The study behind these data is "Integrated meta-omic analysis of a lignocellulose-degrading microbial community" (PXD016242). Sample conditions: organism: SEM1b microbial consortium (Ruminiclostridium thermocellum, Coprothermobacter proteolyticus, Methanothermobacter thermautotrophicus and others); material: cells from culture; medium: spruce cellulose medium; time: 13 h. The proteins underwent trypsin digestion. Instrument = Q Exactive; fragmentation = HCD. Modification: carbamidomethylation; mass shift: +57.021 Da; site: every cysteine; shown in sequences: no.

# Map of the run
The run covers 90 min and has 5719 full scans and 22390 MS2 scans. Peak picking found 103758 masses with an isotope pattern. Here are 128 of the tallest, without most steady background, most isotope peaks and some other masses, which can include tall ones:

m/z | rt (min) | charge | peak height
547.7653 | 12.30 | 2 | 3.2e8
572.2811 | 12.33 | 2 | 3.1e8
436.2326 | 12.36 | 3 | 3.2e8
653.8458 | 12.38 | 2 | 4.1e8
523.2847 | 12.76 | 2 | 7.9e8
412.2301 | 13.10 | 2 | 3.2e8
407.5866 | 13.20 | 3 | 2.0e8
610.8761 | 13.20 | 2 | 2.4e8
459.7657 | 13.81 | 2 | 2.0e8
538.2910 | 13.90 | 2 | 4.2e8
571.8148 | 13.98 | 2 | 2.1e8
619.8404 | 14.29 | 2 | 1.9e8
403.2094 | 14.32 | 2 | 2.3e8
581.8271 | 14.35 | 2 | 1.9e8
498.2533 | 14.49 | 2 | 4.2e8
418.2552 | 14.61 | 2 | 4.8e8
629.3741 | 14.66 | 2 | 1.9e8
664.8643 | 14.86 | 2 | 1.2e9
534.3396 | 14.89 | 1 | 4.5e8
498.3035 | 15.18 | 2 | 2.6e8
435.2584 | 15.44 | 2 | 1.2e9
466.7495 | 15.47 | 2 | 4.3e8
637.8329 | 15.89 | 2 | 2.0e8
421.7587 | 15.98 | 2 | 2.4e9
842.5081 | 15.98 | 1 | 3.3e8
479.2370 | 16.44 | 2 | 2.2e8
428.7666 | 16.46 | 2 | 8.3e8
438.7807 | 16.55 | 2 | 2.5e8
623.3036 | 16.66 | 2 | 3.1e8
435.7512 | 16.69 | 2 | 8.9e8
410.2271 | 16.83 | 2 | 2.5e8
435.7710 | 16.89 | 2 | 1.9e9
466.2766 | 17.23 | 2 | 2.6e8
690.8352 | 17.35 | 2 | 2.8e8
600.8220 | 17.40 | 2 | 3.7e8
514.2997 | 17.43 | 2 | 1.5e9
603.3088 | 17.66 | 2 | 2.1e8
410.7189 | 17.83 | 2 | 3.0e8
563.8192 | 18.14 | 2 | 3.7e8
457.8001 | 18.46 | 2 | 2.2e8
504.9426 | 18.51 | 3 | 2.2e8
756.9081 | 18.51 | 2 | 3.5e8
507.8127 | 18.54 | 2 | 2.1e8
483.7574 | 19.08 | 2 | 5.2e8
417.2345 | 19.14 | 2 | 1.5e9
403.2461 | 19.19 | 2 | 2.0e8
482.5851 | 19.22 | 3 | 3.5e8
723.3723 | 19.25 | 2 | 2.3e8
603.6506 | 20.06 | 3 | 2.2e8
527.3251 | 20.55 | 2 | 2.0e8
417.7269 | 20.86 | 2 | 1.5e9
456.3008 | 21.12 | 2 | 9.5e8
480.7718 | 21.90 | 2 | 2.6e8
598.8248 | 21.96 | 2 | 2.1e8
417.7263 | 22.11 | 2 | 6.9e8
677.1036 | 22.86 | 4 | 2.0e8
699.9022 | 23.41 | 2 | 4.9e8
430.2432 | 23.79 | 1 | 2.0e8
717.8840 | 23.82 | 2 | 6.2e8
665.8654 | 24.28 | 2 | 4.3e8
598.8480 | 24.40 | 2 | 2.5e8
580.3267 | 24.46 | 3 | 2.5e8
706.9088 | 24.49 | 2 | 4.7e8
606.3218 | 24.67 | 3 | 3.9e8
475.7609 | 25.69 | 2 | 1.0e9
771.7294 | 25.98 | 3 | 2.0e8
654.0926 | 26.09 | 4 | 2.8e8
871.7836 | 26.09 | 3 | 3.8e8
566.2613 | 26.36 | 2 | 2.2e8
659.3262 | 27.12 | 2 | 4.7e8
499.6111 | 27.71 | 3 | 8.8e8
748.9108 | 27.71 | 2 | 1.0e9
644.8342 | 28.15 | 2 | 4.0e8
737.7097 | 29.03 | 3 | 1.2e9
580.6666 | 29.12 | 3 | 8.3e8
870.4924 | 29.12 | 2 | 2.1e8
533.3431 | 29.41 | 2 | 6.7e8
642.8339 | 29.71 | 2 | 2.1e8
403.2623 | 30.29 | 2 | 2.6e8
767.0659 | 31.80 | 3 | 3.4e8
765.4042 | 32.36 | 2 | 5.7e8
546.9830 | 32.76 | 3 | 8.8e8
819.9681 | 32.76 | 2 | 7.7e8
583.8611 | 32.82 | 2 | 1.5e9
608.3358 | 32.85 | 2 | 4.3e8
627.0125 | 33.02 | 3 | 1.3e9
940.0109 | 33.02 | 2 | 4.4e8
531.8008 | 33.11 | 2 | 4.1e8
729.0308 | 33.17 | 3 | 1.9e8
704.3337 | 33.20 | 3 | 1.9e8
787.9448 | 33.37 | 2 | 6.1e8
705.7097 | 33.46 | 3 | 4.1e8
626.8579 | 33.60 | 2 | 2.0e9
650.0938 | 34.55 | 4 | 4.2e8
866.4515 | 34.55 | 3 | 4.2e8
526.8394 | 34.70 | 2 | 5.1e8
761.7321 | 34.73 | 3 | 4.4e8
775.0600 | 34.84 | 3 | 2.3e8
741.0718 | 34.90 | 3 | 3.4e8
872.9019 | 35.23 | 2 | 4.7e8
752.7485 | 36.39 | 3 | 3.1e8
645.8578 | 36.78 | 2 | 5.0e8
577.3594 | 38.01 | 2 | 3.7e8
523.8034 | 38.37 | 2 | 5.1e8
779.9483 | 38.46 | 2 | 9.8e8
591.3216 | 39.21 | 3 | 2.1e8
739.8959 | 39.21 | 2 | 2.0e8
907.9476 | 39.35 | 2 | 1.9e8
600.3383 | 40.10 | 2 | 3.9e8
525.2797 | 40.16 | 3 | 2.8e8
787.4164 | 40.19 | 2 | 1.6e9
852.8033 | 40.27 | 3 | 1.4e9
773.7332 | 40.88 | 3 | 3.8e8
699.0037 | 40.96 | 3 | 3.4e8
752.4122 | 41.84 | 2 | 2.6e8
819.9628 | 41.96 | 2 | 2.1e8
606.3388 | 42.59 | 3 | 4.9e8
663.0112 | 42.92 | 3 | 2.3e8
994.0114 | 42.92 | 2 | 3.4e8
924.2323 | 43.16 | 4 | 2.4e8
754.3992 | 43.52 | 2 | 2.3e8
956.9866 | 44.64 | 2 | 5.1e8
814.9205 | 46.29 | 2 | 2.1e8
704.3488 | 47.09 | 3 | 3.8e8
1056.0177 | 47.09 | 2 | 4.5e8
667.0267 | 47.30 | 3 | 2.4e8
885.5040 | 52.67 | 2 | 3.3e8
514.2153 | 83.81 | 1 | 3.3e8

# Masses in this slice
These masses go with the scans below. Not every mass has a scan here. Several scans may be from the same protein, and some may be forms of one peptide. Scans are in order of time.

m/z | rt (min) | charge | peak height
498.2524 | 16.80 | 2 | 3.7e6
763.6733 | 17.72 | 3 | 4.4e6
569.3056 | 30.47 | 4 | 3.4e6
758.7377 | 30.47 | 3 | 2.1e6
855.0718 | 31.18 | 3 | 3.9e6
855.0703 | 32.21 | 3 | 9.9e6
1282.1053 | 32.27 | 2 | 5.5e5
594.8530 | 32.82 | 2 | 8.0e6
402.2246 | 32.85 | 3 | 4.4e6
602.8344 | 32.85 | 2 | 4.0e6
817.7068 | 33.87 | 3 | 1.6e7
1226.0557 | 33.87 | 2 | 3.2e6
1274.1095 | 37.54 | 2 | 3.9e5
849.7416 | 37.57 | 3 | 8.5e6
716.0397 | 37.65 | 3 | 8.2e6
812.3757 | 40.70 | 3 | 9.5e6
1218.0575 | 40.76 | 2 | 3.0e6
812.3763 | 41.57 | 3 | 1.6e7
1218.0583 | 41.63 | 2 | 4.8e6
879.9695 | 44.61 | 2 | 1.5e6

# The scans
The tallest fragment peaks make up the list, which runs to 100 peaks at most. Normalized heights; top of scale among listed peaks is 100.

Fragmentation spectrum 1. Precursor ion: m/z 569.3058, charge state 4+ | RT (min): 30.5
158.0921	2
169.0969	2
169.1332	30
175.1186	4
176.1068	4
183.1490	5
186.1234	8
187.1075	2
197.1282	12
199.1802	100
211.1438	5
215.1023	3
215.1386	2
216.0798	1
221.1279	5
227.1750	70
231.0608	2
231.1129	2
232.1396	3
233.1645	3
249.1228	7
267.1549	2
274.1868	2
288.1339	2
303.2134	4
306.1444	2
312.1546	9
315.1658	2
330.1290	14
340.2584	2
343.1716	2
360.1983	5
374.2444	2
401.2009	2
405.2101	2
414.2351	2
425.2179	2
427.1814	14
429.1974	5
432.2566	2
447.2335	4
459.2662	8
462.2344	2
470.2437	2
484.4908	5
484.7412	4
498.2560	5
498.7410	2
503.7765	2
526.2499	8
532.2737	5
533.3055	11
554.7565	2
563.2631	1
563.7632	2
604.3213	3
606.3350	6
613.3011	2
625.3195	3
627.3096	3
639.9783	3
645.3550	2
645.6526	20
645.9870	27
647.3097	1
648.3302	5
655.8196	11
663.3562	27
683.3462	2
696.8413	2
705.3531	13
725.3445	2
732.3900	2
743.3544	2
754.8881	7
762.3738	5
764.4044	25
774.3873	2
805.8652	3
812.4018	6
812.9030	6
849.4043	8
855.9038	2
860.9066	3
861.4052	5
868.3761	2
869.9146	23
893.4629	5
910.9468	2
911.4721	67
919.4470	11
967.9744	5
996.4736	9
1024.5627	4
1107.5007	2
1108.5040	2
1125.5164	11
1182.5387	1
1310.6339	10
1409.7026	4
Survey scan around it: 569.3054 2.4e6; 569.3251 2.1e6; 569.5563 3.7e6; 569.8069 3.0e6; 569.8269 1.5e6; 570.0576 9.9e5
ID: LLLPVDN[Deamidated]VVGKEFSNDTERK
Confidence: 0.99
Peak assignments: a2 at 199.18, b2 at 227.18, internal PV-CO at 169.13, y17³⁺ isotope at 645.99, y15²⁺ at 869.91, y17³⁺ at 645.65, internal PVDN[Deamidated] at 427.18, internal VDN[Deamidated] at 330.13, y12²⁺ at 705.35, internal PV at 197.13, y16²⁺ at 919.45, y9 at 1125.52, y11²⁺ at 655.82, y4 at 533.31, y11 at 1310.63, y8 at 996.47, internal PVD at 312.15, y7 at 849.40, internal GK at 186.12, internal PVDN[Deamidated]V at 526.25, y13²⁺ at 754.89, y14²⁺ isotope at 812.90, y14²⁺ at 812.40, internal VDN[Deamidated]V at 429.20, y17²⁺ at 967.97, y6 at 762.37, y15-NH3²⁺ at 861.41, internal LP at 211.14, y5 at 648.33, internal LP-CO at 183.15, y17⁴⁺ at 484.49, y12 at 1409.70, y17⁴⁺ isotope at 484.74, y2 at 303.21, y15-H2O²⁺ at 860.91, internal VD at 215.10, internal PVDN[Deamidated]VV at 625.32, y10²⁺ at 627.31, internal VD-CO at 187.11, y9-H2O isotope at 1108.50, b3 at 340.26, internal DN[Deamidated] at 231.06, internal KEF at 405.21, y18³⁺ at 683.35, y9-H2O at 1107.50, y3 at 432.26, y12-NH3²⁺ at 696.84, internal GKEF at 462.23, y8²⁺ at 498.74, y9²⁺ isotope at 563.76, y16³⁺ at 613.30, internal GKE at 315.17, y4²⁺ at 267.15, internal VGKE at 414.24, y9²⁺ at 563.26, y11-NH3²⁺ at 647.31

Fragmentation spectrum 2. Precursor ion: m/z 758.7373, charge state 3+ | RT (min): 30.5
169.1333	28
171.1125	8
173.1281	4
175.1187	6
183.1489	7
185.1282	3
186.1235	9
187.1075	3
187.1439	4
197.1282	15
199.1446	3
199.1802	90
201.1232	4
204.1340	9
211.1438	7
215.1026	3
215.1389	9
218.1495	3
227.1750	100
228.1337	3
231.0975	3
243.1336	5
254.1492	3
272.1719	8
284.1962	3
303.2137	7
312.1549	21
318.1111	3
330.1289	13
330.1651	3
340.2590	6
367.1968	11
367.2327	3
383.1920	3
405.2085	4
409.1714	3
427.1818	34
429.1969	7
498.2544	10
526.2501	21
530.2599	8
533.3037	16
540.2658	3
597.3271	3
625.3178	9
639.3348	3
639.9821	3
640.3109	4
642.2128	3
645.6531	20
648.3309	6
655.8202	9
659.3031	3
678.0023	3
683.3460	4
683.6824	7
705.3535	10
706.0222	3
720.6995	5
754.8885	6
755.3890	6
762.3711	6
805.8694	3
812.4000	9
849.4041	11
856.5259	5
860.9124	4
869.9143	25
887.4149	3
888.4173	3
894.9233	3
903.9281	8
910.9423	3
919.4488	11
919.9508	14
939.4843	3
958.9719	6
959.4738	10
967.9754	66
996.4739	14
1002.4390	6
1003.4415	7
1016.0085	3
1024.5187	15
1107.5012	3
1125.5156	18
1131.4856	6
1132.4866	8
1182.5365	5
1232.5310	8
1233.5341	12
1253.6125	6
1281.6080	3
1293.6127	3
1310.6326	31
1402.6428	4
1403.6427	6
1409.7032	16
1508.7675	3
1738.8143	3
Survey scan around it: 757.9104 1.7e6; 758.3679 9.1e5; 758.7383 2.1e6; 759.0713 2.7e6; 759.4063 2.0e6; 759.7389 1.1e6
The same neutral mass as scan 1, at another charge and at about the same time. Shared peaks include scan 1's y12²⁺, y13²⁺, y14²⁺, y15²⁺, y16²⁺, y17²⁺, y17³⁺ and y18³⁺.
ID: LLLPVDN[Deamidated]VVGKEFSNDTERK
Confidence: 0.99
Peak assignments: b2 at 227.18, a2 at 199.18, y17²⁺ at 967.98, internal PVDN[Deamidated] at 427.18, y11 at 1310.63, internal PV-CO at 169.13, y15²⁺ at 869.91, internal PVD at 312.15, internal PVDN[Deamidated]V at 526.25, y17³⁺ at 645.65, y9 at 1125.52, y4 at 533.30, y12 at 1409.70, internal PV at 197.13, y18²⁺ at 1024.52, y16²⁺ isotope at 919.95, y8 at 996.47, internal VDN[Deamidated] at 330.13, y16²⁺ at 919.45, y7 at 849.40, y17-H2O²⁺ isotope at 959.47, y12²⁺ at 705.35, y11²⁺ at 655.82, y14²⁺ at 812.40, internal PVDN[Deamidated]VV at 625.32, internal GK at 186.12, y2 at 303.21, internal VDN[Deamidated]V at 429.20, internal LP at 211.14, y18³⁺ isotope at 683.68, internal LP-CO at 183.15, y5 at 648.33, y13²⁺ isotope at 755.39, y10 at 1253.61, y6 at 762.37, y17-H2O²⁺ at 958.97, b3 at 340.26, y13²⁺ at 754.89, y15-H2O²⁺ at 860.91, y18³⁺ at 683.35, internal TE at 231.10, y18-NH3²⁺ at 1016.01, internal VD at 215.10, y13 at 1508.77, y16-NH3²⁺ at 910.94, internal VD-CO at 187.11, y9-H2O at 1107.50, internal VV at 199.14, y15 at 1738.81, y11-NH3 at 1293.61

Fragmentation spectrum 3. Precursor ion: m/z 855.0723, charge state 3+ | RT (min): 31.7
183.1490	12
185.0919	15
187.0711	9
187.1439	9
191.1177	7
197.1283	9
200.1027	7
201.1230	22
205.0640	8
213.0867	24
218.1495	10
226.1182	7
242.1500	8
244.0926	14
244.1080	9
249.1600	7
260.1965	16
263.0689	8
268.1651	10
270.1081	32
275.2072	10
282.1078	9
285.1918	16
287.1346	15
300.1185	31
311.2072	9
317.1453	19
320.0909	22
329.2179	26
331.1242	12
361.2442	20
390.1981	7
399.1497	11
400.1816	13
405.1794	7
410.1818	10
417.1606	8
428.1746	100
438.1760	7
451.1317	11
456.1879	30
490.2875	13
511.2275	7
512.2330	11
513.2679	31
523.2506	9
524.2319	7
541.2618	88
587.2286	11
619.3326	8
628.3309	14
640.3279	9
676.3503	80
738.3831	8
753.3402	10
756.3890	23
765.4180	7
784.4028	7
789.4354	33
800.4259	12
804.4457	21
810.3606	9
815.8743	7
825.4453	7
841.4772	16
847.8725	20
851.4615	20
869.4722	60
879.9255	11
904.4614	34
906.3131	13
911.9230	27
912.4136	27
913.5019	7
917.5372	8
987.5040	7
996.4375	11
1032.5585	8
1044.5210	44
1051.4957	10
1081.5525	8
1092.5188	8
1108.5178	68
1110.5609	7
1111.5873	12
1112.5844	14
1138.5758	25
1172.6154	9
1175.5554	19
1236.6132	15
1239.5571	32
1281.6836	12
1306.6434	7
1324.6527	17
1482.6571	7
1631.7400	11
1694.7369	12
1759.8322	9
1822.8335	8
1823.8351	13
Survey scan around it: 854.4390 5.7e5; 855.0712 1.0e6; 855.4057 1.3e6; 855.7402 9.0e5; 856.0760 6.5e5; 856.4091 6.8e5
ID: KTVPSDQIPDGWMGM[Oxidation]DIGEETIK
Confidence: 0.99
Peak assignments: internal PSDQ at 428.17, internal PSDQI at 541.26, y6 at 676.35, y10 at 1108.52, b8 at 869.47, y10-CH4SO at 1044.52, y8 at 904.46, y7 at 789.44, internal PDG at 270.11, y11 at 1239.56, internal PSD at 300.12, internal PDGW at 456.19, b3 at 329.22, b11 at 1138.58, b7 at 756.39, internal GM[Oxidation]D at 320.09, b8-H2O at 851.46, y15²⁺ at 847.87, y3 at 361.24, y11-CH4SO at 1175.56, b12 at 1324.65, y2 at 260.20, a8 at 841.48, b6 at 628.33, y4 at 490.29, y15 at 1694.74, internal SDQ at 331.12, internal PDGWM at 587.23, internal MGM[Oxidation]D at 451.13, y9 at 1051.50, internal PSD-H2O at 282.11, b3-H2O at 311.21, internal GEET at 417.16, b7-H2O at 738.38, b10 at 1081.55, y5 at 619.33, y15-CH4SO²⁺ at 815.87, y9-CH4SO at 987.50, y13 at 1482.66, b12-H2O at 1306.64

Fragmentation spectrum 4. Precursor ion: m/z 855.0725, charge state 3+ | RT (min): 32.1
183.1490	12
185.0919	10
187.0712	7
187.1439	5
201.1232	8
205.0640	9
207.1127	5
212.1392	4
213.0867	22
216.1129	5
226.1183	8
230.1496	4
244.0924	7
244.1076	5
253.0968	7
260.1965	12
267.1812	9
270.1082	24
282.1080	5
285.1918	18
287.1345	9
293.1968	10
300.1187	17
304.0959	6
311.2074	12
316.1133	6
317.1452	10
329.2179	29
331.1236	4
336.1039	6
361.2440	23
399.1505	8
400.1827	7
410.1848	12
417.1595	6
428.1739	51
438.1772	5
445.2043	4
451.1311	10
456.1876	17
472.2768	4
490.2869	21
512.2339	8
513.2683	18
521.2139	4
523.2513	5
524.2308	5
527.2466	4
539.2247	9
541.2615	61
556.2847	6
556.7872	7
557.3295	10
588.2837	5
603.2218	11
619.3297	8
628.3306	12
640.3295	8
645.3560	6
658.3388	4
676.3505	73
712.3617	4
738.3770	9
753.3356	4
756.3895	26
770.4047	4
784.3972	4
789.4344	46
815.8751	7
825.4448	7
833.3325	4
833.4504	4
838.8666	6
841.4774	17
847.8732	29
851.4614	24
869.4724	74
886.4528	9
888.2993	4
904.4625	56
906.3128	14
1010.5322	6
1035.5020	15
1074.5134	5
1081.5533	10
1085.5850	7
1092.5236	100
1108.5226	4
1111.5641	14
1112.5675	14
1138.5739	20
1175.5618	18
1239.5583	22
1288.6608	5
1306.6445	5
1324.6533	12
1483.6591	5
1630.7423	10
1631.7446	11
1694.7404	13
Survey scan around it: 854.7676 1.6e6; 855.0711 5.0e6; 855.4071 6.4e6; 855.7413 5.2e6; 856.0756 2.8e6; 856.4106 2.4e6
The same precursor as scan 3 and at about the same time. A modification may sit on another residue here, which would move the fragments between the two sites. Recurring here: that scan's y4, y5, y6, y7, y8, y11, y15 and y15²⁺.
ID: KTVPSDQIPDGWM[Oxidation]GMDIGEETIK
Confidence: 0.99
Peak assignments: y10 at 1092.52, b8 at 869.47, y6 at 676.35, internal PSDQI at 541.26, y8 at 904.46, internal PSDQ at 428.17, y7 at 789.43, b3 at 329.22, y15²⁺ at 847.87, b7 at 756.39, internal PDG at 270.11, b8-H2O at 851.46, y3 at 361.24, internal PD at 213.09, y11 at 1239.56, y4 at 490.29, b11 at 1138.57, y11-CH4SO at 1175.56, internal PSD at 300.12, a8 at 841.48, internal PDGW at 456.19, y9 at 1035.50, y15 at 1694.74, b3-H2O at 311.21, b6 at 628.33, y2 at 260.20, b12 at 1324.65, internal PDGWM[Oxidation] at 603.22, y15-CH4SO isotope at 1631.74, b10 at 1081.55, internal PS at 185.09, internal M[Oxidation]GMD at 451.13, y15-CH4SO at 1630.74, internal M[Oxidation]G at 205.06, y8-H2O at 886.45, b7-H2O at 738.38, y5 at 619.33, internal TV at 201.12, internal DQ at 244.09, internal GE at 187.07, y15-CH4SO²⁺ at 815.88, internal GEE at 316.11, internal M[Oxidation]GM at 336.10, y15-H2O²⁺ at 838.87, internal GMD at 304.10, internal GEET at 417.16, y10-H2O at 1074.51, internal GW at 244.11, internal PSD-H2O at 282.11, b12-H2O at 1306.64, internal GW-CO at 216.11, y4-H2O at 472.28, y6-H2O at 658.34, b2 at 230.15, internal SDQ at 331.12, b2-H2O at 212.14

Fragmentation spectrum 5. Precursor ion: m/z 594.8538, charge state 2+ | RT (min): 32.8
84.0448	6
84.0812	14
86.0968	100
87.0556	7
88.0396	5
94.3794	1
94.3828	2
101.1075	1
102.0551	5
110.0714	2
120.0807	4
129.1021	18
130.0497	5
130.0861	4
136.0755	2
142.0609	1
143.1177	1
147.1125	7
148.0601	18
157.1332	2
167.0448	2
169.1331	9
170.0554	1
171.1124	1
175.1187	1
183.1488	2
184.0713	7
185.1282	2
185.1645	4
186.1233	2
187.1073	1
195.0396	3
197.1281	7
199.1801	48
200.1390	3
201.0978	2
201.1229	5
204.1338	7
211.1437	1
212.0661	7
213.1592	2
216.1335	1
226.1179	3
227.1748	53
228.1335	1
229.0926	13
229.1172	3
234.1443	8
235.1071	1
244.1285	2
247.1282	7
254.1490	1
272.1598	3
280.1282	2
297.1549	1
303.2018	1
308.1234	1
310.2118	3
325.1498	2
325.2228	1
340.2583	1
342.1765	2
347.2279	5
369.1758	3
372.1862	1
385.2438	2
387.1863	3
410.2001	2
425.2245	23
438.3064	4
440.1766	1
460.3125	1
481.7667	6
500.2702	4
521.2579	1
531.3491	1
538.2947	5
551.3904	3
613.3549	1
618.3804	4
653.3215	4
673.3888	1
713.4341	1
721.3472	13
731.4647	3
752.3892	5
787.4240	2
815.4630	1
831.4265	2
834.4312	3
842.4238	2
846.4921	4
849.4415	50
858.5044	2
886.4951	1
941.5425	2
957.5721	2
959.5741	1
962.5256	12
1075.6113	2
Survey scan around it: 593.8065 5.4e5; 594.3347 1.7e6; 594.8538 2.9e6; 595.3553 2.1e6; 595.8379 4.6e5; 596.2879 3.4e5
Compared with scan 2, the neutral mass is about 1085.50 Da lighter. Shared peaks include that scan's b2 and b3. Shifted by that mass, divided by the ion's charge: scan 2's y15 to 653.32 (y6 here), y17²⁺ to 425.22 (y8²⁺ here), y18²⁺ to 481.77 (y9²⁺ here).
ID: LLLPVDNVVGK with a sodium ion in place of a proton (+21.982 Da); the site is not settled
Confidence: 0.90
Peak assignments: immonium L/I at 86.10, b2 at 227.17, y8 at 849.44, a2 at 199.18, y8²⁺ at 425.22, y1-H2O at 129.10, immonium K-NH3 at 84.08, y9 at 962.53, internal PV-CO at 169.13, y2 at 204.13, internal PV at 197.13, y1 at 147.11, immonium N at 87.06, y9²⁺ at 481.77, y7 at 752.39, y1-NH3 at 130.09, y6 at 653.32, internal LPV at 310.21, y8-H2O at 831.43, y10 at 1075.61, internal LP-CO at 183.15, y2-H2O at 186.12, b7 at 787.42, y4-NH3 at 385.24, a8 at 858.50, y3 at 303.20, b6 at 673.39, b3 at 340.26, immonium K at 101.11, y2-NH3 at 187.11, internal LP at 211.14, b8 at 886.50

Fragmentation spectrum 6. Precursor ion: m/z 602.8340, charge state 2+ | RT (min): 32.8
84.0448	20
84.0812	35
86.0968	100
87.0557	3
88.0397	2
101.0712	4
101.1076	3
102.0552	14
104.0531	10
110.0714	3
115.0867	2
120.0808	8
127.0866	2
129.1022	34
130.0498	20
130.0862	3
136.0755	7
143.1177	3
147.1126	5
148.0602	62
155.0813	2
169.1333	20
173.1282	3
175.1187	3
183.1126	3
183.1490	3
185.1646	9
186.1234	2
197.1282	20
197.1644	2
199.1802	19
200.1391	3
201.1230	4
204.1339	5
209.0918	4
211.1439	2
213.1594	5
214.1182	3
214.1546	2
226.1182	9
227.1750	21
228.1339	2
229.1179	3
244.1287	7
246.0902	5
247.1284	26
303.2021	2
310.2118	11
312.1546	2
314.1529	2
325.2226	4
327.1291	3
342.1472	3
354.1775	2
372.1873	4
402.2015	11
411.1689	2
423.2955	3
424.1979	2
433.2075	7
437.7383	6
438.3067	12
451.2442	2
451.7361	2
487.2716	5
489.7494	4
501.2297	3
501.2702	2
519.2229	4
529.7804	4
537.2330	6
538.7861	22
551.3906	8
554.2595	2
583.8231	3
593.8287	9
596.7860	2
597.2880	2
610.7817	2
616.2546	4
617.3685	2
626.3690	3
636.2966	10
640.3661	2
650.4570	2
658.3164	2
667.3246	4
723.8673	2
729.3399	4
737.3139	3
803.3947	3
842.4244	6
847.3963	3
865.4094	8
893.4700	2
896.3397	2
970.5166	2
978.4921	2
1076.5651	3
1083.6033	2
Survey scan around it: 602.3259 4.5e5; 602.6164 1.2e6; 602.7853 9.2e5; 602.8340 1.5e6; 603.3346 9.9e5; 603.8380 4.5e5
Relative to scan 5, this peptide measures about 15.96 Da heavier. Shared peaks include scan 5's b2, y1, y2 and y3. Moved by the same mass, divided by the ion's charge: scan 5's b7 to 803.39, y8 to 865.41, y8²⁺ to 433.21, y9 to 978.49, y9²⁺ to 489.75.
ID: LLLPVDNVVGK with a calcium ion in place of two protons (+37.947 Da); the site is not settled
Confidence: 0.75
Other possibilities: something else - 0.25
Peak assignments: immonium L/I at 86.10, immonium K-NH3 at 84.08, y1-H2O at 129.10, b2 at 227.18, a2 at 199.18, internal LPV at 310.21, p-H2O²⁺ at 593.83, y8 at 865.41, y8²⁺ at 433.21, y1 at 147.11, y2 at 204.13, y9²⁺ at 489.75, immonium N at 87.06, y1-NH3 at 130.09, internal LLPV at 423.30, y8-H2O at 847.40, b7 at 803.39, immonium K at 101.11, y2-H2O at 186.12, y8-H2O²⁺ at 424.20, y3 at 303.20, y9 at 978.49

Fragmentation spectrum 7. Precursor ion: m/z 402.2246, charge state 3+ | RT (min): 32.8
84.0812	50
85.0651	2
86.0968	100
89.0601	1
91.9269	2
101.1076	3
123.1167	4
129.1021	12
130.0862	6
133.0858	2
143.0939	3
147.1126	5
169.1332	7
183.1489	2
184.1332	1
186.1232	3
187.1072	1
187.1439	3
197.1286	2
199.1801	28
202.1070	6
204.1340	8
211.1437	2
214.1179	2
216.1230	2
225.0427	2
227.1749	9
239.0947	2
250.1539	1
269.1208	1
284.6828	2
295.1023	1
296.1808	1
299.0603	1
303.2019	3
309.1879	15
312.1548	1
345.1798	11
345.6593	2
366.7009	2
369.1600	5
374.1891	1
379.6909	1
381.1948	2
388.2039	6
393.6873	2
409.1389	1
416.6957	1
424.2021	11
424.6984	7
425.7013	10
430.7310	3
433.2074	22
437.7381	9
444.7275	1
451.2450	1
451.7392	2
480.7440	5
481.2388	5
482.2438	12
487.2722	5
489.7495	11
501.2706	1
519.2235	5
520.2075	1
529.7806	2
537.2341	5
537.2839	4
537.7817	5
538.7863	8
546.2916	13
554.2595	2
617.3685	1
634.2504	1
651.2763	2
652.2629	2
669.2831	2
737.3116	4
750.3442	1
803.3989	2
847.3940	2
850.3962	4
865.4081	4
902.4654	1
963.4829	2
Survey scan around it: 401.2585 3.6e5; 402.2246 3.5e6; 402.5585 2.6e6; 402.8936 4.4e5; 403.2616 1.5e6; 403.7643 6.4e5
Compared with scan 5, the neutral mass is about 15.96 Da heavier. Shared peaks include that scan's b2, y1, y2 and y3. Moved by the same mass, divided by the ion's charge: that scan's b7 to 803.40, b8 to 902.47, y6 to 669.28, y8 to 865.41, y8²⁺ to 433.21.
ID: LLLPVDNVVGK with a calcium ion in place of two protons (+37.947 Da) (unlocalised)
Confidence: 0.90
Peak assignments: immonium L/I at 86.10, immonium K-NH3 at 84.08, a2 at 199.18, y8²⁺ at 433.21, y10²⁺ at 546.29, y1-H2O at 129.10, y9²⁺ at 489.75, y8-H2O²⁺ at 424.20, b2 at 227.17, y2 at 204.13, y8-NH3²⁺ at 424.70, internal PV-CO at 169.13, y1-NH3 at 130.09, y1 at 147.11, y9-NH3²⁺ at 481.24, y10-NH3²⁺ at 537.78, y9-H2O²⁺ at 480.74, y8 at 865.41, y10-H2O²⁺ at 537.28, y2-H2O at 186.12, immonium K at 101.11, y3 at 303.20, internal LP-CO at 183.15, y6 at 669.28, b7 at 803.40, y6-NH3 at 652.26, internal PV at 197.13, y6-H2O at 651.28, y8-H2O at 847.39, internal LP at 211.14, internal NV at 214.12, y7-H2O at 750.34, b8 at 902.47, y2-NH3 at 187.11

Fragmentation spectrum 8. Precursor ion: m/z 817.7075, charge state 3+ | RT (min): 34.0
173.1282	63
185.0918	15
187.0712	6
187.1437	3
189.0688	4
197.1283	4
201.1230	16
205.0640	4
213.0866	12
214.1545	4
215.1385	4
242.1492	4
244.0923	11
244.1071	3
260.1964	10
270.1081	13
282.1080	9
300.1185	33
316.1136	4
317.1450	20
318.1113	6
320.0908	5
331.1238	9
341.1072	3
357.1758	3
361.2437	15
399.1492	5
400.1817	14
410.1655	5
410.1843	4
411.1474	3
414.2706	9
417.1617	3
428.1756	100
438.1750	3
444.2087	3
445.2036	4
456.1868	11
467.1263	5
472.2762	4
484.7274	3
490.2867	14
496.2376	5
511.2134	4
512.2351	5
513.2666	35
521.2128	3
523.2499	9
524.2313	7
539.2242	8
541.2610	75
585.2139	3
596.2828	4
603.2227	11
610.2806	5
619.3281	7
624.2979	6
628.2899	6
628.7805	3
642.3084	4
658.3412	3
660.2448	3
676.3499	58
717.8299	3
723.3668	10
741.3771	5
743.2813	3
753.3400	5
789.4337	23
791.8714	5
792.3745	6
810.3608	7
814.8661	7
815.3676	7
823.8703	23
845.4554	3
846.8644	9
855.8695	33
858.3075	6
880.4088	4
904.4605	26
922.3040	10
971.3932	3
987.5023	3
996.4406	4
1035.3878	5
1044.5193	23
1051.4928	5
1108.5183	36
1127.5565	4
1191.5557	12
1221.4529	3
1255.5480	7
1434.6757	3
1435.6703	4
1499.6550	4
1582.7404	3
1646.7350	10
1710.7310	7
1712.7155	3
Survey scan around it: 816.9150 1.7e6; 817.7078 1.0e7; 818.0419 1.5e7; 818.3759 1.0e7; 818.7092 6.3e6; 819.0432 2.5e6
Against scan 3, this peptide measures about 112.09 Da lighter. Shared peaks include scan 3's y3, y4, y5, y6, y7, y8, y9 and y10.
ID: TVPSDQIPDGWM[Oxidation]GM[Oxidation]DIGEETIK
Confidence: 0.99
Peak assignments: internal PSDQ at 428.18, internal PSDQI at 541.26, a2 at 173.13, y6 at 676.35, y10 at 1108.52, y15²⁺ at 855.87, internal PSD at 300.12, y8 at 904.46, y15-CH4SO²⁺ at 823.87, y7 at 789.43, y10-CH4SO at 1044.52, b2 at 201.12, y3 at 361.24, y4 at 490.29, internal PDG at 270.11, y11-CH4SO at 1191.56, internal PDGWM[Oxidation] at 603.22, internal PDGW at 456.19, y2 at 260.20, y15-CH4SO at 1646.74, b7-H2O at 723.37, internal PSD-H2O at 282.11, y15-H2O²⁺ at 846.86, internal SDQ at 331.12, y15 at 1710.73, y11 at 1255.55, y5 at 619.33, b6 at 628.29, b7 at 741.38, b6-H2O at 610.28, internal GM[Oxidation]D at 320.09, y9 at 1051.49, internal M[Oxidation]GM[Oxidation]D at 467.13, y4-H2O at 472.28, internal GEE at 316.11, internal GEET at 417.16, y6-H2O at 658.34, y9-CH4SO at 987.50, internal DQI at 357.18, internal PDGWM[Oxidation]G at 660.24, internal SDQI at 444.21

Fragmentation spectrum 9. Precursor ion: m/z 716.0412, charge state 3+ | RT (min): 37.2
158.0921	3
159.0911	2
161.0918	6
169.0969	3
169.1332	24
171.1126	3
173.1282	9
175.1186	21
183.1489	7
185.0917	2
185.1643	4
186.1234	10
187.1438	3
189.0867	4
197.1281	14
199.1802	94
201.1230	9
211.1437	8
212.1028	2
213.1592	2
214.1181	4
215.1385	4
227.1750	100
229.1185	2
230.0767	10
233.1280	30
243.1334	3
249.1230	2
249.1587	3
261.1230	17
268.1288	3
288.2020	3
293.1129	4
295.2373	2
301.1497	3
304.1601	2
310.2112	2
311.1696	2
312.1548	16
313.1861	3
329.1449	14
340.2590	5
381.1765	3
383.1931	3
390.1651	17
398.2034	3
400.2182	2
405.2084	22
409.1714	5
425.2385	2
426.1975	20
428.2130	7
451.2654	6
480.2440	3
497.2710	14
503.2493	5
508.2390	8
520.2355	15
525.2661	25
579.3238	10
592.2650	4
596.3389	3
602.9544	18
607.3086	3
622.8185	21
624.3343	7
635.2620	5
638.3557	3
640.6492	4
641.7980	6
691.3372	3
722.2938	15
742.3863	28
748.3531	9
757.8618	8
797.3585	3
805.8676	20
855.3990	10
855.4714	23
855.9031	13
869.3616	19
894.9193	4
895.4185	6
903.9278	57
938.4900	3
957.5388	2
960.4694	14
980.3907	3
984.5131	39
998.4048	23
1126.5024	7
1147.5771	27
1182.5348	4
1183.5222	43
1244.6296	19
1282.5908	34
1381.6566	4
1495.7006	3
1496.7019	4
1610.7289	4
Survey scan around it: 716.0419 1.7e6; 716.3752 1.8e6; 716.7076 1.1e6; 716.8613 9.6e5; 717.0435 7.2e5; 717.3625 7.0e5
Against scan 2, this peptide measures about 128.09 Da lighter. The peaks in common include scan 2's b2 and b3. Shifted by that mass, divided by the ion's charge: that scan's y4 to 405.21 (y3 here), y5 to 520.24 (y4 here), y14²⁺ to 748.35 (y13²⁺ here), y15 to 1610.73 (y14 here), y15²⁺ to 805.87 (y14²⁺ here).
ID: LLLPVDNVVGKEFSN[Deamidated]DTER
Confidence: 0.99
Peak assignments: b2 at 227.18, a2 at 199.18, y16²⁺ at 903.93, y10 at 1183.52, y11 at 1282.59, internal PVDNV at 525.27, internal PV-CO at 169.13, y8 at 998.40, y3 at 405.21, y1 at 175.12, internal PVDN at 426.20, y14²⁺ at 805.87, y7 at 869.36, y16³⁺ at 602.95, internal PVD at 312.15, y4 at 520.24, y6 at 722.29, y17²⁺ at 960.47, internal VDN at 329.14, internal PV at 197.13, y15²⁺ isotope at 855.90, internal GK at 186.12, internal DN at 230.08, y15²⁺ at 855.40, y13²⁺ at 748.35, internal LP at 211.14, internal PVDNVV at 624.33, y9 at 1126.50, internal LP-CO at 183.15, internal VDNV at 428.21, y16-NH3²⁺ at 895.42, y11²⁺ at 641.80, b3 at 340.26, y5 at 635.26, y17³⁺ at 640.65, y10²⁺ at 592.27, y12 at 1381.66, y13 isotope at 1496.70, internal NV at 214.12, y16-H2O²⁺ at 894.92, y14 at 1610.73, y14-NH3²⁺ at 797.36, y13 at 1495.70, y12²⁺ at 691.34, internal NVV at 313.19, y8-H2O at 980.39, y1-NH3 at 158.09, internal LPVD at 425.24, internal LPV at 310.21, y2 at 304.16

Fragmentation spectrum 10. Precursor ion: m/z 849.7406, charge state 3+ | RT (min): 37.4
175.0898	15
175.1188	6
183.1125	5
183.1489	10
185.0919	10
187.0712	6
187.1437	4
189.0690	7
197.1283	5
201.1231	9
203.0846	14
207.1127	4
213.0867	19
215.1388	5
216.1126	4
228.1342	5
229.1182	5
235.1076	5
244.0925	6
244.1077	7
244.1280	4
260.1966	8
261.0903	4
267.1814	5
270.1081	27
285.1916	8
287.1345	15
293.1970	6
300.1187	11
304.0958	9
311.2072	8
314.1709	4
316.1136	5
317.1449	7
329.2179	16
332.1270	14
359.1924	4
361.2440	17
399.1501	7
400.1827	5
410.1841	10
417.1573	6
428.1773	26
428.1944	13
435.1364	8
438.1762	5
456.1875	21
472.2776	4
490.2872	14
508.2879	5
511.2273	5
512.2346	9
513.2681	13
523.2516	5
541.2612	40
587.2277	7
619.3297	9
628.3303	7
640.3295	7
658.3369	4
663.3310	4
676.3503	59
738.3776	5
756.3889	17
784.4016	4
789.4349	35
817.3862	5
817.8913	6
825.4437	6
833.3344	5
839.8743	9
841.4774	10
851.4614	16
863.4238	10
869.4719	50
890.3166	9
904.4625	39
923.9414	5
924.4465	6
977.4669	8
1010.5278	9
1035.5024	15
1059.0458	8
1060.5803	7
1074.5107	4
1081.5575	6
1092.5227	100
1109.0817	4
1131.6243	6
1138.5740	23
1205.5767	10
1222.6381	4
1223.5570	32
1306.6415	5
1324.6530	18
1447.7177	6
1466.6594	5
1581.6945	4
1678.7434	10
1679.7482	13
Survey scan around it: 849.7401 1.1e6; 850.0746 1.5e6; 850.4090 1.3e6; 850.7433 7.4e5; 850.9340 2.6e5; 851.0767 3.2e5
Compared with scan 3, this peptide measures about 16.00 Da lighter. Recurring here: that scan's b12, y2, y3, y4, y5, y6, y7 and y8. Moved by the same mass: that scan's y9 to 1035.50, y10 to 1092.52, y11 to 1223.56, y13 to 1466.66, y15 to 1678.74.
ID: KTVPSDQIPDGWMGMDIGEETIK
Confidence: 0.99
Peak assignments: y10 at 1092.52, y6 at 676.35, b8 at 869.47, internal PSDQI at 541.26, y8 at 904.46, y7 at 789.43, y11 at 1223.56, internal PDG at 270.11, internal PSDQ at 428.18, b11 at 1138.57, internal PDGW at 456.19, internal PD at 213.09, b12 at 1324.65, b7 at 756.39, y3 at 361.24, b3 at 329.22, b8-H2O at 851.46, y9 at 1035.50, y4 at 490.29, y15 isotope at 1679.75, internal PSD at 300.12, a8 at 841.48, y15 at 1678.74, internal PS at 185.09, internal GMD at 304.10, y5 at 619.33, internal TV at 201.12, y15²⁺ at 839.87, internal MGMD at 435.14, y2 at 260.20, b3-H2O at 311.21, b6 at 628.33, internal MG at 189.07, internal PDGWM at 587.23, internal GW at 244.11, internal GE at 187.07, internal DQ at 244.09, b10 at 1081.56, internal GEE at 316.11, internal TI at 215.14, b12-H2O at 1306.64, b7-H2O at 738.38, internal VP at 197.13, y13 at 1466.66, internal DI at 229.12, internal TV-H2O at 183.11, y10-H2O at 1074.51, y6-H2O at 658.34, internal TI-CO at 187.14, internal GW-CO at 216.11, y4-H2O at 472.28, y14 at 1581.69

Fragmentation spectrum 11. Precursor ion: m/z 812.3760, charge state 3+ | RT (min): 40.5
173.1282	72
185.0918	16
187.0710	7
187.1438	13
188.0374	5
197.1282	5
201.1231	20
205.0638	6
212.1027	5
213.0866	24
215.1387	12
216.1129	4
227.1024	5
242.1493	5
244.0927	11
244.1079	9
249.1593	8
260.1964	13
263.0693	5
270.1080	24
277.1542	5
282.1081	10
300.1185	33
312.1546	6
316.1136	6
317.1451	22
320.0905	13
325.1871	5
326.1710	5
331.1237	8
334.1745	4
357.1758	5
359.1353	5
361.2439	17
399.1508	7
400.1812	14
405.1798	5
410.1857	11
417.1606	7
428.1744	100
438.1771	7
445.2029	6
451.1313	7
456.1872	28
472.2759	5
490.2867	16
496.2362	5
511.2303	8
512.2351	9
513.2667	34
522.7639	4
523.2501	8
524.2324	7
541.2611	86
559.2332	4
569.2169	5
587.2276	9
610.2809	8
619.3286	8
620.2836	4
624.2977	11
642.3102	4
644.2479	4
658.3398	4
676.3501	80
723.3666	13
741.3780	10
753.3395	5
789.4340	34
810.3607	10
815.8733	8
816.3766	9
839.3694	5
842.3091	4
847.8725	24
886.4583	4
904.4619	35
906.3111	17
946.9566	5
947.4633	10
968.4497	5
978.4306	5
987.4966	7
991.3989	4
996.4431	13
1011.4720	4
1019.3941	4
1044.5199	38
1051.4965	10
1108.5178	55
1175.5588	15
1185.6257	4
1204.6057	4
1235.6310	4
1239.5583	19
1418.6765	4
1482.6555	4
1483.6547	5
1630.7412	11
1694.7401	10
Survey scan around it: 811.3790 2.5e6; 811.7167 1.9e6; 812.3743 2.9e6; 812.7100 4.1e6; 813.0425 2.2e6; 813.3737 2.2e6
Compared with scan 8, this peptide measures about 15.99 Da lighter. Shared peaks include that scan's y3, y4, y5, y6, y7, y8, y9 and y10. Shifted by that mass, divided by the ion's charge: scan 8's y11 to 1239.56, y15 to 1694.74, y15²⁺ to 847.87.
ID: TVPSDQIPDGWMGM[Oxidation]DIGEETIK
Confidence: 0.99
Peak assignments: internal PSDQ at 428.17, internal PSDQI at 541.26, y6 at 676.35, a2 at 173.13, y10 at 1108.52, y10-CH4SO at 1044.52, y8 at 904.46, y7 at 789.43, internal PSD at 300.12, internal PDGW at 456.19, y15²⁺ at 847.87, internal PDG at 270.11, b2 at 201.12, y11 at 1239.56, y3 at 361.24, y4 at 490.29, y11-CH4SO at 1175.56, b7-H2O at 723.37, internal GM[Oxidation]D at 320.09, y2 at 260.20, y15-CH4SO at 1630.74, internal PSD-H2O at 282.11, b7 at 741.38, y15 at 1694.74, y9 at 1051.50, y15-CH4SO²⁺ isotope at 816.38, internal PDGWM at 587.23, b6-H2O at 610.28, y15-CH4SO²⁺ at 815.87, internal SDQ at 331.12, y5 at 619.33, internal GEET at 417.16, internal MGM[Oxidation]D at 451.13, y9-CH4SO at 987.50, internal GEE at 316.11, y4-H2O at 472.28, internal IPD at 326.17, y17²⁺ at 968.45, internal DGW at 359.14, y13 isotope at 1483.65, internal DQI at 357.18, internal PDGWMG at 644.25, y11²⁺ at 620.28, y8-H2O at 886.46, y6-H2O at 658.34, y13 at 1482.66

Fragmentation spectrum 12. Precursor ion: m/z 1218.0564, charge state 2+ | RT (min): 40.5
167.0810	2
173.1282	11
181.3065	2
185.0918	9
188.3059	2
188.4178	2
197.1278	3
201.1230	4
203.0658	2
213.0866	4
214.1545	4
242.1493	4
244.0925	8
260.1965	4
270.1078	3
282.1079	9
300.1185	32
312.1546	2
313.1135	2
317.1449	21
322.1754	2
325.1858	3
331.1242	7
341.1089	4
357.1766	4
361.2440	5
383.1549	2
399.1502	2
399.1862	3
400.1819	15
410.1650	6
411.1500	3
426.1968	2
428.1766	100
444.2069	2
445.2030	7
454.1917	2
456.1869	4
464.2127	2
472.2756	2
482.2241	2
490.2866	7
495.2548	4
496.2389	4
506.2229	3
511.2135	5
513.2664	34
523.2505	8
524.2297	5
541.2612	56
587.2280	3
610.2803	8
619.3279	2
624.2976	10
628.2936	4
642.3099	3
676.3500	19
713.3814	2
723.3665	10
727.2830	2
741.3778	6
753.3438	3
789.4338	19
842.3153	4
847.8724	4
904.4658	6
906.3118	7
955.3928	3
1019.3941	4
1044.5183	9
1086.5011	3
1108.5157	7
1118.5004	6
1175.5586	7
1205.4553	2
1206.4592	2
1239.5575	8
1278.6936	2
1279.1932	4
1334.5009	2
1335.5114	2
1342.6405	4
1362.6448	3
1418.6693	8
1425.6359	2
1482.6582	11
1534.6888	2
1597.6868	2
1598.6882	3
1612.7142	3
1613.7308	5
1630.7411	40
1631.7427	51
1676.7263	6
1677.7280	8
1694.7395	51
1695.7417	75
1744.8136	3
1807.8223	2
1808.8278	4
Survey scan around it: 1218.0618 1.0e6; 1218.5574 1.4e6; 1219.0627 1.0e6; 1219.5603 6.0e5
The same neutral mass as scan 11, in a different charge state and at about the same time. The peaks in common include scan 11's y6, y7, y8, y10, y11, y13, y15 and y15²⁺.
ID: TVPSDQIPDGWMGM[Oxidation]DIGEETIK
Confidence: 0.90
Other possibilities: TVPSDQIPDGWM[Oxidation]GMDIGEETIK - 0.05
The peaks do not settle the modification site.
Peak assignments, taking the likeliest candidate: internal PSDQ at 428.18, y15 isotope at 1695.74, internal PSDQI at 541.26, y15 at 1694.74, y15-CH4SO isotope at 1631.74, y15-CH4SO at 1630.74, internal PSD at 300.12, y7 at 789.43, y6 at 676.35, y13 at 1482.66, a2 at 173.13, b7-H2O at 723.37, y10-CH4SO at 1044.52, internal PSD-H2O at 282.11, y13-CH4SO at 1418.67, y15-H2O isotope at 1677.73, b6-H2O at 610.28, y11 at 1239.56, y4 at 490.29, y10 at 1108.52, internal SDQ at 331.12, y11-CH4SO at 1175.56, b7 at 741.38, y8 at 904.47, y15-H2O at 1676.73, y3 at 361.24, y15²⁺ at 847.87, y16 isotope at 1808.83, internal PDGW at 456.19, b2 at 201.12, y2 at 260.20, internal DQI at 357.18, b6 at 628.29, y14 isotope at 1598.69, internal VPSD at 399.19, internal PDG at 270.11, internal PDGWM at 587.23, y14 at 1597.69, y5 at 619.33, y16 at 1807.82, y12 at 1425.64, internal SDQI at 444.21, y4-H2O at 472.28, a7 at 713.38, internal SDQ-H2O at 313.11, b5-H2O at 482.22

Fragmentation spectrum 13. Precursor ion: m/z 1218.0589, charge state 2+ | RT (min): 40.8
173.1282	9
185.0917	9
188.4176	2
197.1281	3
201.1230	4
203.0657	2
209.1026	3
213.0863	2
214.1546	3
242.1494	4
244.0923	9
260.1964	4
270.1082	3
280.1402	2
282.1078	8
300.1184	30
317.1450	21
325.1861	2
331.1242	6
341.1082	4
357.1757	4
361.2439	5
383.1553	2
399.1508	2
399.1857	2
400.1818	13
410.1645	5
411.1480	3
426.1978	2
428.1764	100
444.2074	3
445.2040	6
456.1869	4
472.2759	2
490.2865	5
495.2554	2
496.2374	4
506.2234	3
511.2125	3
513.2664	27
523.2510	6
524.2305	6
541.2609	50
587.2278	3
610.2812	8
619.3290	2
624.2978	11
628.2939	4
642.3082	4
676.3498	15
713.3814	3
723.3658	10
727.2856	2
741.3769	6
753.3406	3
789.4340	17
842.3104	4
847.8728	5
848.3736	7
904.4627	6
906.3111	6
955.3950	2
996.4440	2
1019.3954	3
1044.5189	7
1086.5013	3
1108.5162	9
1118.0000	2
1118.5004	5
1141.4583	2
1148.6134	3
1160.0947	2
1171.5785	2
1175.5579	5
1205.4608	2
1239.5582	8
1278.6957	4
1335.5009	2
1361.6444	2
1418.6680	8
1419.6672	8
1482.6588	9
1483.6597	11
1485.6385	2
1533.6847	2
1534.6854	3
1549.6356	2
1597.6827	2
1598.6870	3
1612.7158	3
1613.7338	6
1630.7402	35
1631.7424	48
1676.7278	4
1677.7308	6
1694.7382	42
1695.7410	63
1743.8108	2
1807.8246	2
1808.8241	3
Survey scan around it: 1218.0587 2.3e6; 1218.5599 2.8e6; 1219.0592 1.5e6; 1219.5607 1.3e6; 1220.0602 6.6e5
Same neutral mass as scan 11, in a different charge state and at about the same time. Shared peaks include scan 11's y6, y7, y8, y10, y11, y13, y15 and y15²⁺.
ID: TVPSDQIPDGWMGM[Oxidation]DIGEETIK
Confidence: 0.75
Other possibilities: TVPSQDIPDGWMGM[Oxidation]DIGEETIK - 0.20
The order of two neighbouring residues is in doubt.
Peak assignments, taking the likeliest candidate: internal PSDQ at 428.18, y15 isotope at 1695.74, internal PSDQI at 541.26, y15-CH4SO isotope at 1631.74, y15 at 1694.74, y15-CH4SO at 1630.74, internal PSD at 300.12, y7 at 789.43, y6 at 676.35, y13 isotope at 1483.66, b7-H2O at 723.37, y10 at 1108.52, a2 at 173.13, y13 at 1482.66, internal PSD-H2O at 282.11, y13-CH4SO isotope at 1419.67, b6-H2O at 610.28, y11 at 1239.56, y13-CH4SO at 1418.67, y10-CH4SO at 1044.52, y15²⁺ isotope at 848.37, internal SDQ at 331.12, y8 at 904.46, y15-H2O isotope at 1677.73, b7 at 741.38, y15²⁺ at 847.87, y11-CH4SO at 1175.56, y4 at 490.29, y3 at 361.24, y20²⁺ isotope at 1118.50, y15-H2O at 1676.73, b6 at 628.29, internal PDGW at 456.19, b2 at 201.12, y2 at 260.20, internal DQI at 357.18, y16 isotope at 1808.82, y14 isotope at 1598.69, y14-CH4SO isotope at 1534.69, internal PDGWM at 587.23, internal PDG at 270.11, a7 at 713.38, internal SDQI at 444.21, y14 at 1597.68, y5 at 619.33, y20²⁺ at 1118.00, y14-CH4SO at 1533.68, y12-CH4SO at 1361.64, y16 at 1807.82, internal VPSD at 399.19, y4-H2O at 472.28

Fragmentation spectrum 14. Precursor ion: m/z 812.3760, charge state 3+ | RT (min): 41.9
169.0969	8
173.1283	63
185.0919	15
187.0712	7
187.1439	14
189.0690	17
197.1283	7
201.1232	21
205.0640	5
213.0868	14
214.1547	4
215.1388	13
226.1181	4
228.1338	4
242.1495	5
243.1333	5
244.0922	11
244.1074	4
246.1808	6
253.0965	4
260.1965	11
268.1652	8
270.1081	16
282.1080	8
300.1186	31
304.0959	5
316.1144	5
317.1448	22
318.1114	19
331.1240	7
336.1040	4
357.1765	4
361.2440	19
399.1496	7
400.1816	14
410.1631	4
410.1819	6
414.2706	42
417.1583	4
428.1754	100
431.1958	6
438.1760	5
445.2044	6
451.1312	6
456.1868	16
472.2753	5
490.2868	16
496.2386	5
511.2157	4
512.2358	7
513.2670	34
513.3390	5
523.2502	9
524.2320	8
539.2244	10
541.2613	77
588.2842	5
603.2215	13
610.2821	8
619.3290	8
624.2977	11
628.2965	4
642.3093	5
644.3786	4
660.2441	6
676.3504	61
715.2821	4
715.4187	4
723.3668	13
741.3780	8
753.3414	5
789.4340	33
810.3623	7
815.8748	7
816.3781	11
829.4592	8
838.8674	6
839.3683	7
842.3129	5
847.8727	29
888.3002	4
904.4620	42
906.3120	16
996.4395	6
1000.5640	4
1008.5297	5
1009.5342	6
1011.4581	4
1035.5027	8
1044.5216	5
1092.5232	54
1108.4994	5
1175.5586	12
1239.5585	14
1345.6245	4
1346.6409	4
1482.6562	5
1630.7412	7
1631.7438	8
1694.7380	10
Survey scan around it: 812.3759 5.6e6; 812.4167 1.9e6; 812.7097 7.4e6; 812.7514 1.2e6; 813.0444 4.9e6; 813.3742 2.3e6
Same precursor as scan 11. A modification may sit on another residue here, which would move the fragments between the two sites. Recurring here: that scan's y5, y6, y7, y8, y11, y13, y15 and y15²⁺.
ID: TVPSDQIPDGWM[Oxidation]GMDIGEETIK
Confidence: 0.98
Peak assignments: internal PSDQ at 428.18, internal PSDQI at 541.26, a2 at 173.13, y6 at 676.35, y10 at 1092.52, y8 at 904.46, y7 at 789.43, internal PSD at 300.12, y15²⁺ at 847.87, b2 at 201.12, y3 at 361.24, internal PDG at 270.11, y4 at 490.29, internal PDGW at 456.19, y11 at 1239.56, b7-H2O at 723.37, internal PDGWM[Oxidation] at 603.22, y11-CH4SO at 1175.56, y2 at 260.20, y15-CH4SO²⁺ isotope at 816.38, y15 at 1694.74, y9 at 1035.50, internal PSD-H2O at 282.11, b7 at 741.38, y15-CH4SO isotope at 1631.74, b6-H2O at 610.28, y5 at 619.33, internal SDQ at 331.12, y15-CH4SO at 1630.74, y15-CH4SO²⁺ at 815.87, y15-H2O²⁺ isotope at 839.37, internal PDGWM[Oxidation]G at 660.24, y15-H2O²⁺ at 838.87, internal M[Oxidation]GMD at 451.13, internal GMD at 304.10, y13 at 1482.66, internal GEE at 316.11, y4-H2O at 472.28, b6 at 628.30, internal GEET at 417.16, internal M[Oxidation]GM at 336.10, internal DQI at 357.18

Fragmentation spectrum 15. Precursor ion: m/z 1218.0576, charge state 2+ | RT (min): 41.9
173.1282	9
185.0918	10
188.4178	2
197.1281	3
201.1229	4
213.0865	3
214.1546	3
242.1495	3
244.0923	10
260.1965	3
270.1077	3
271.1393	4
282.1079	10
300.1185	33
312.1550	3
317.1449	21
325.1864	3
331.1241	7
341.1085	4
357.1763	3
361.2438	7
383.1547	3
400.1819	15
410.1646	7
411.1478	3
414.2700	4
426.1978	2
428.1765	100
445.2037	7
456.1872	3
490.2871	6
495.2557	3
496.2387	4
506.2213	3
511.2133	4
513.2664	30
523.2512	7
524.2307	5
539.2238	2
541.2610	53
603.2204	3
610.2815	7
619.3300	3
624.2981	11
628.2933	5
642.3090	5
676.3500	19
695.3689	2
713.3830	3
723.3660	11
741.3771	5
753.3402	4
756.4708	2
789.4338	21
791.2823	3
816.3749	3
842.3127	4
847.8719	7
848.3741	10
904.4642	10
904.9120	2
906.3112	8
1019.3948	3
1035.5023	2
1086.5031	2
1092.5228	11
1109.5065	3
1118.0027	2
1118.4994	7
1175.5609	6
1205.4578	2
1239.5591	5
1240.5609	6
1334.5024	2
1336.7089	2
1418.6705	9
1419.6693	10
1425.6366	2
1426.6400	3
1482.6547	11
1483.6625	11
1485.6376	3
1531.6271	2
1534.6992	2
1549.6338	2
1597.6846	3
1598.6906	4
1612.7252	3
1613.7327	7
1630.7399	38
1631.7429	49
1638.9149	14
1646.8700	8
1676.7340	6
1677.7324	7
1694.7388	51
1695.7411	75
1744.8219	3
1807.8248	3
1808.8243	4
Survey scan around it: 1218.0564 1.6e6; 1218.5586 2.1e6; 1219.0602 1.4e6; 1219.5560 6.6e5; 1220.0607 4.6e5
Same precursor as scan 12. A modification may sit on another residue here, which would move the fragments between the two sites. The peaks in common include that scan's y8, y11, y12, y13, y14, y15, y15²⁺ and y16.
ID: TVPSDQIPDGWM[Oxidation]GMDIGEETIK
Confidence: 0.70
Other possibilities: TVPSQDIPDGWM[Oxidation]GMDIGEETIK - 0.30
The order of two neighbouring residues is in doubt.
Peak assignments, taking the likeliest candidate: internal PSDQ at 428.18, y15 isotope at 1695.74, internal PSDQI at 541.26, y15 at 1694.74, y15-CH4SO isotope at 1631.74, y15-CH4SO at 1630.74, internal PSD at 300.12, y7 at 789.43, y6 at 676.35, y13 isotope at 1483.66, y10 at 1092.52, y13 at 1482.65, b7-H2O at 723.37, y8 at 904.46, y15²⁺ isotope at 848.37, internal PSD-H2O at 282.11, a2 at 173.13, b6-H2O at 610.28, y15²⁺ at 847.87, internal SDQ at 331.12, y3 at 361.24, y15-H2O isotope at 1677.73, y11 isotope at 1240.56, y11-CH4SO at 1175.56, y15-H2O at 1676.73, y4 at 490.29, b7 at 741.38, y11 at 1239.56, b6 at 628.29, b2 at 201.12, y14 isotope at 1598.69, y16 isotope at 1808.82, a7 at 713.38, y2 at 260.20, internal DQI at 357.18, internal PDG at 270.11, internal PDGW at 456.19, y16 at 1807.82, y12 isotope at 1426.64, y5 at 619.33, y14 at 1597.68, internal PDGWM[Oxidation] at 603.22, y9 at 1035.50, y20²⁺ at 1118.00, y12 at 1425.64

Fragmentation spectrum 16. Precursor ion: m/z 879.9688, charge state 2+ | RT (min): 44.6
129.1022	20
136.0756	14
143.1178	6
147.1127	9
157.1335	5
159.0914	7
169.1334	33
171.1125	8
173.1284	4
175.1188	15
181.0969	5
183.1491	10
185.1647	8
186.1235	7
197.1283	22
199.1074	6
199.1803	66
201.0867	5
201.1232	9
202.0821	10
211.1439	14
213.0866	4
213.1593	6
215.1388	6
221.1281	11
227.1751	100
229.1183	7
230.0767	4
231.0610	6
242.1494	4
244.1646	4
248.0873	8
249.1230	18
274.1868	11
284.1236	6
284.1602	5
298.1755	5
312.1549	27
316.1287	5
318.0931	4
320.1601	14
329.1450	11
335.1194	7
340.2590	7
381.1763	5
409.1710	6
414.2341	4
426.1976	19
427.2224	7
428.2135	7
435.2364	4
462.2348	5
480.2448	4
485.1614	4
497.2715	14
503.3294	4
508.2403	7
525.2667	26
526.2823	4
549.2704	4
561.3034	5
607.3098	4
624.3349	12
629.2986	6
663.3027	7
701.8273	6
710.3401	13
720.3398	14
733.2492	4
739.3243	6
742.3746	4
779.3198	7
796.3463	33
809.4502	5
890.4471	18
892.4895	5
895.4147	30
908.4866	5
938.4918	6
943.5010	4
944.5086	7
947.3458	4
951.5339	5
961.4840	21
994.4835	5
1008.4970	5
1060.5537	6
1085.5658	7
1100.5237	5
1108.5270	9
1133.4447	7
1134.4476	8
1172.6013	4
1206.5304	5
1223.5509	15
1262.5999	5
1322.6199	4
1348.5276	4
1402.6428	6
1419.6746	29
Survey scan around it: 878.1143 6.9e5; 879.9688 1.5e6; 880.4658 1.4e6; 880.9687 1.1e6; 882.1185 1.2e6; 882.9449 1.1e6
Against scan 9, this peptide measures about 387.18 Da lighter. The peaks in common include that scan's b2 and b3. Shifted by that mass: that scan's y5 to 248.09 (y2 here), y6 to 335.12 (y3 here), y9 to 739.32 (y6 here), y10 to 796.35 (y7 here), y11 to 895.41 (y8 here).
ID: LLLPVDNVVGKEFSND
Confidence: 0.99
Peak assignments: b2 at 227.18, a2 at 199.18, y7 at 796.35, y8 at 895.41, y13 at 1419.67, internal PVD at 312.15, internal PVDNV at 525.27, internal PVDN at 426.20, y11 at 1223.55, y13²⁺ at 710.34, internal PVDNVV at 624.33, internal VDN at 329.15, y10 at 1108.53, y2 at 248.09, y7-NH3 at 779.32, y3 at 335.12, b3 at 340.26, internal VDNV at 428.21, y13-NH3²⁺ at 701.83, y2-NH3 at 231.06, y13-NH3 at 1402.64, y6 at 739.32, y9 at 994.48, y11-NH3 at 1206.53, internal GKEF at 462.23, y12 at 1322.62, internal VGKE at 414.23, y2-H2O at 230.08, y3-NH3 at 318.09

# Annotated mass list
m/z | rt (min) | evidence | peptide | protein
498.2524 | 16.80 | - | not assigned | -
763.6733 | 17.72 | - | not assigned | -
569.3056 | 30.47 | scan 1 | LLLPVDN[Deamidated]VVGKEFSNDTERK | pgk
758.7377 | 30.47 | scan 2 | LLLPVDN[Deamidated]VVGKEFSNDTERK | pgk
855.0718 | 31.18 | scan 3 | KTVPSDQIPDGWMGM[Oxidation]DIGEETIK | pgk
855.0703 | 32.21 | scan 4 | KTVPSDQIPDGWM[Oxidation]GMDIGEETIK | pgk
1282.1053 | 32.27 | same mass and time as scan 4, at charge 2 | KTVPSDQIPDGWM[Oxidation]GMDIGEETIK | pgk
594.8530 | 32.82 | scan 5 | LLLPVDNVVGK and a sodium ion in place of a proton (+21.982 Da), position not fixed by the fragments | pgk
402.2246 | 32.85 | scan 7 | LLLPVDNVVGK, carrying a calcium ion in place of two protons (+37.947 Da) at an undetermined site | pgk
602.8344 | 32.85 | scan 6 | LLLPVDNVVGK with a calcium ion in place of two protons (+37.947 Da) (unlocalised) (uncertain) | pgk, if the peptide is right
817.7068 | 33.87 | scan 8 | TVPSDQIPDGWM[Oxidation]GM[Oxidation]DIGEETIK | pgk
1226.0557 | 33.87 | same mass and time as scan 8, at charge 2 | TVPSDQIPDGWM[Oxidation]GM[Oxidation]DIGEETIK | pgk
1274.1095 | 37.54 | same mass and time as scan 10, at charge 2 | KTVPSDQIPDGWMGMDIGEETIK | pgk
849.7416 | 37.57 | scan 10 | KTVPSDQIPDGWMGMDIGEETIK | pgk
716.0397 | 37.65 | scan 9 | LLLPVDNVVGKEFSN[Deamidated]DTER | pgk
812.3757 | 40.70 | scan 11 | TVPSDQIPDGWMGM[Oxidation]DIGEETIK | pgk
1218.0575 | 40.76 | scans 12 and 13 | TVPSDQIPDGWMGM[Oxidation]DIGEETIK (site uncertain) | pgk
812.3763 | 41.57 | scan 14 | TVPSDQIPDGWM[Oxidation]GMDIGEETIK | pgk
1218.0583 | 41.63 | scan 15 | TVPSDQIPDGWM[Oxidation]GMDIGEETIK (uncertain) | pgk, if the peptide is right
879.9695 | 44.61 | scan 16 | LLLPVDNVVGKEFSND | pgk

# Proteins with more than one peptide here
- Scans 1, 2, 3, 4, 5, 7, 8, 9, 10, 11, 12, 14 and 16: 6 peptides of Phosphoglycerate kinase (pgk, A3DBQ0, Acetivibrio thermocellus). These scans cover residues 264-305 of its 397 residues. Scans 6, 13 and 15 may belong here too.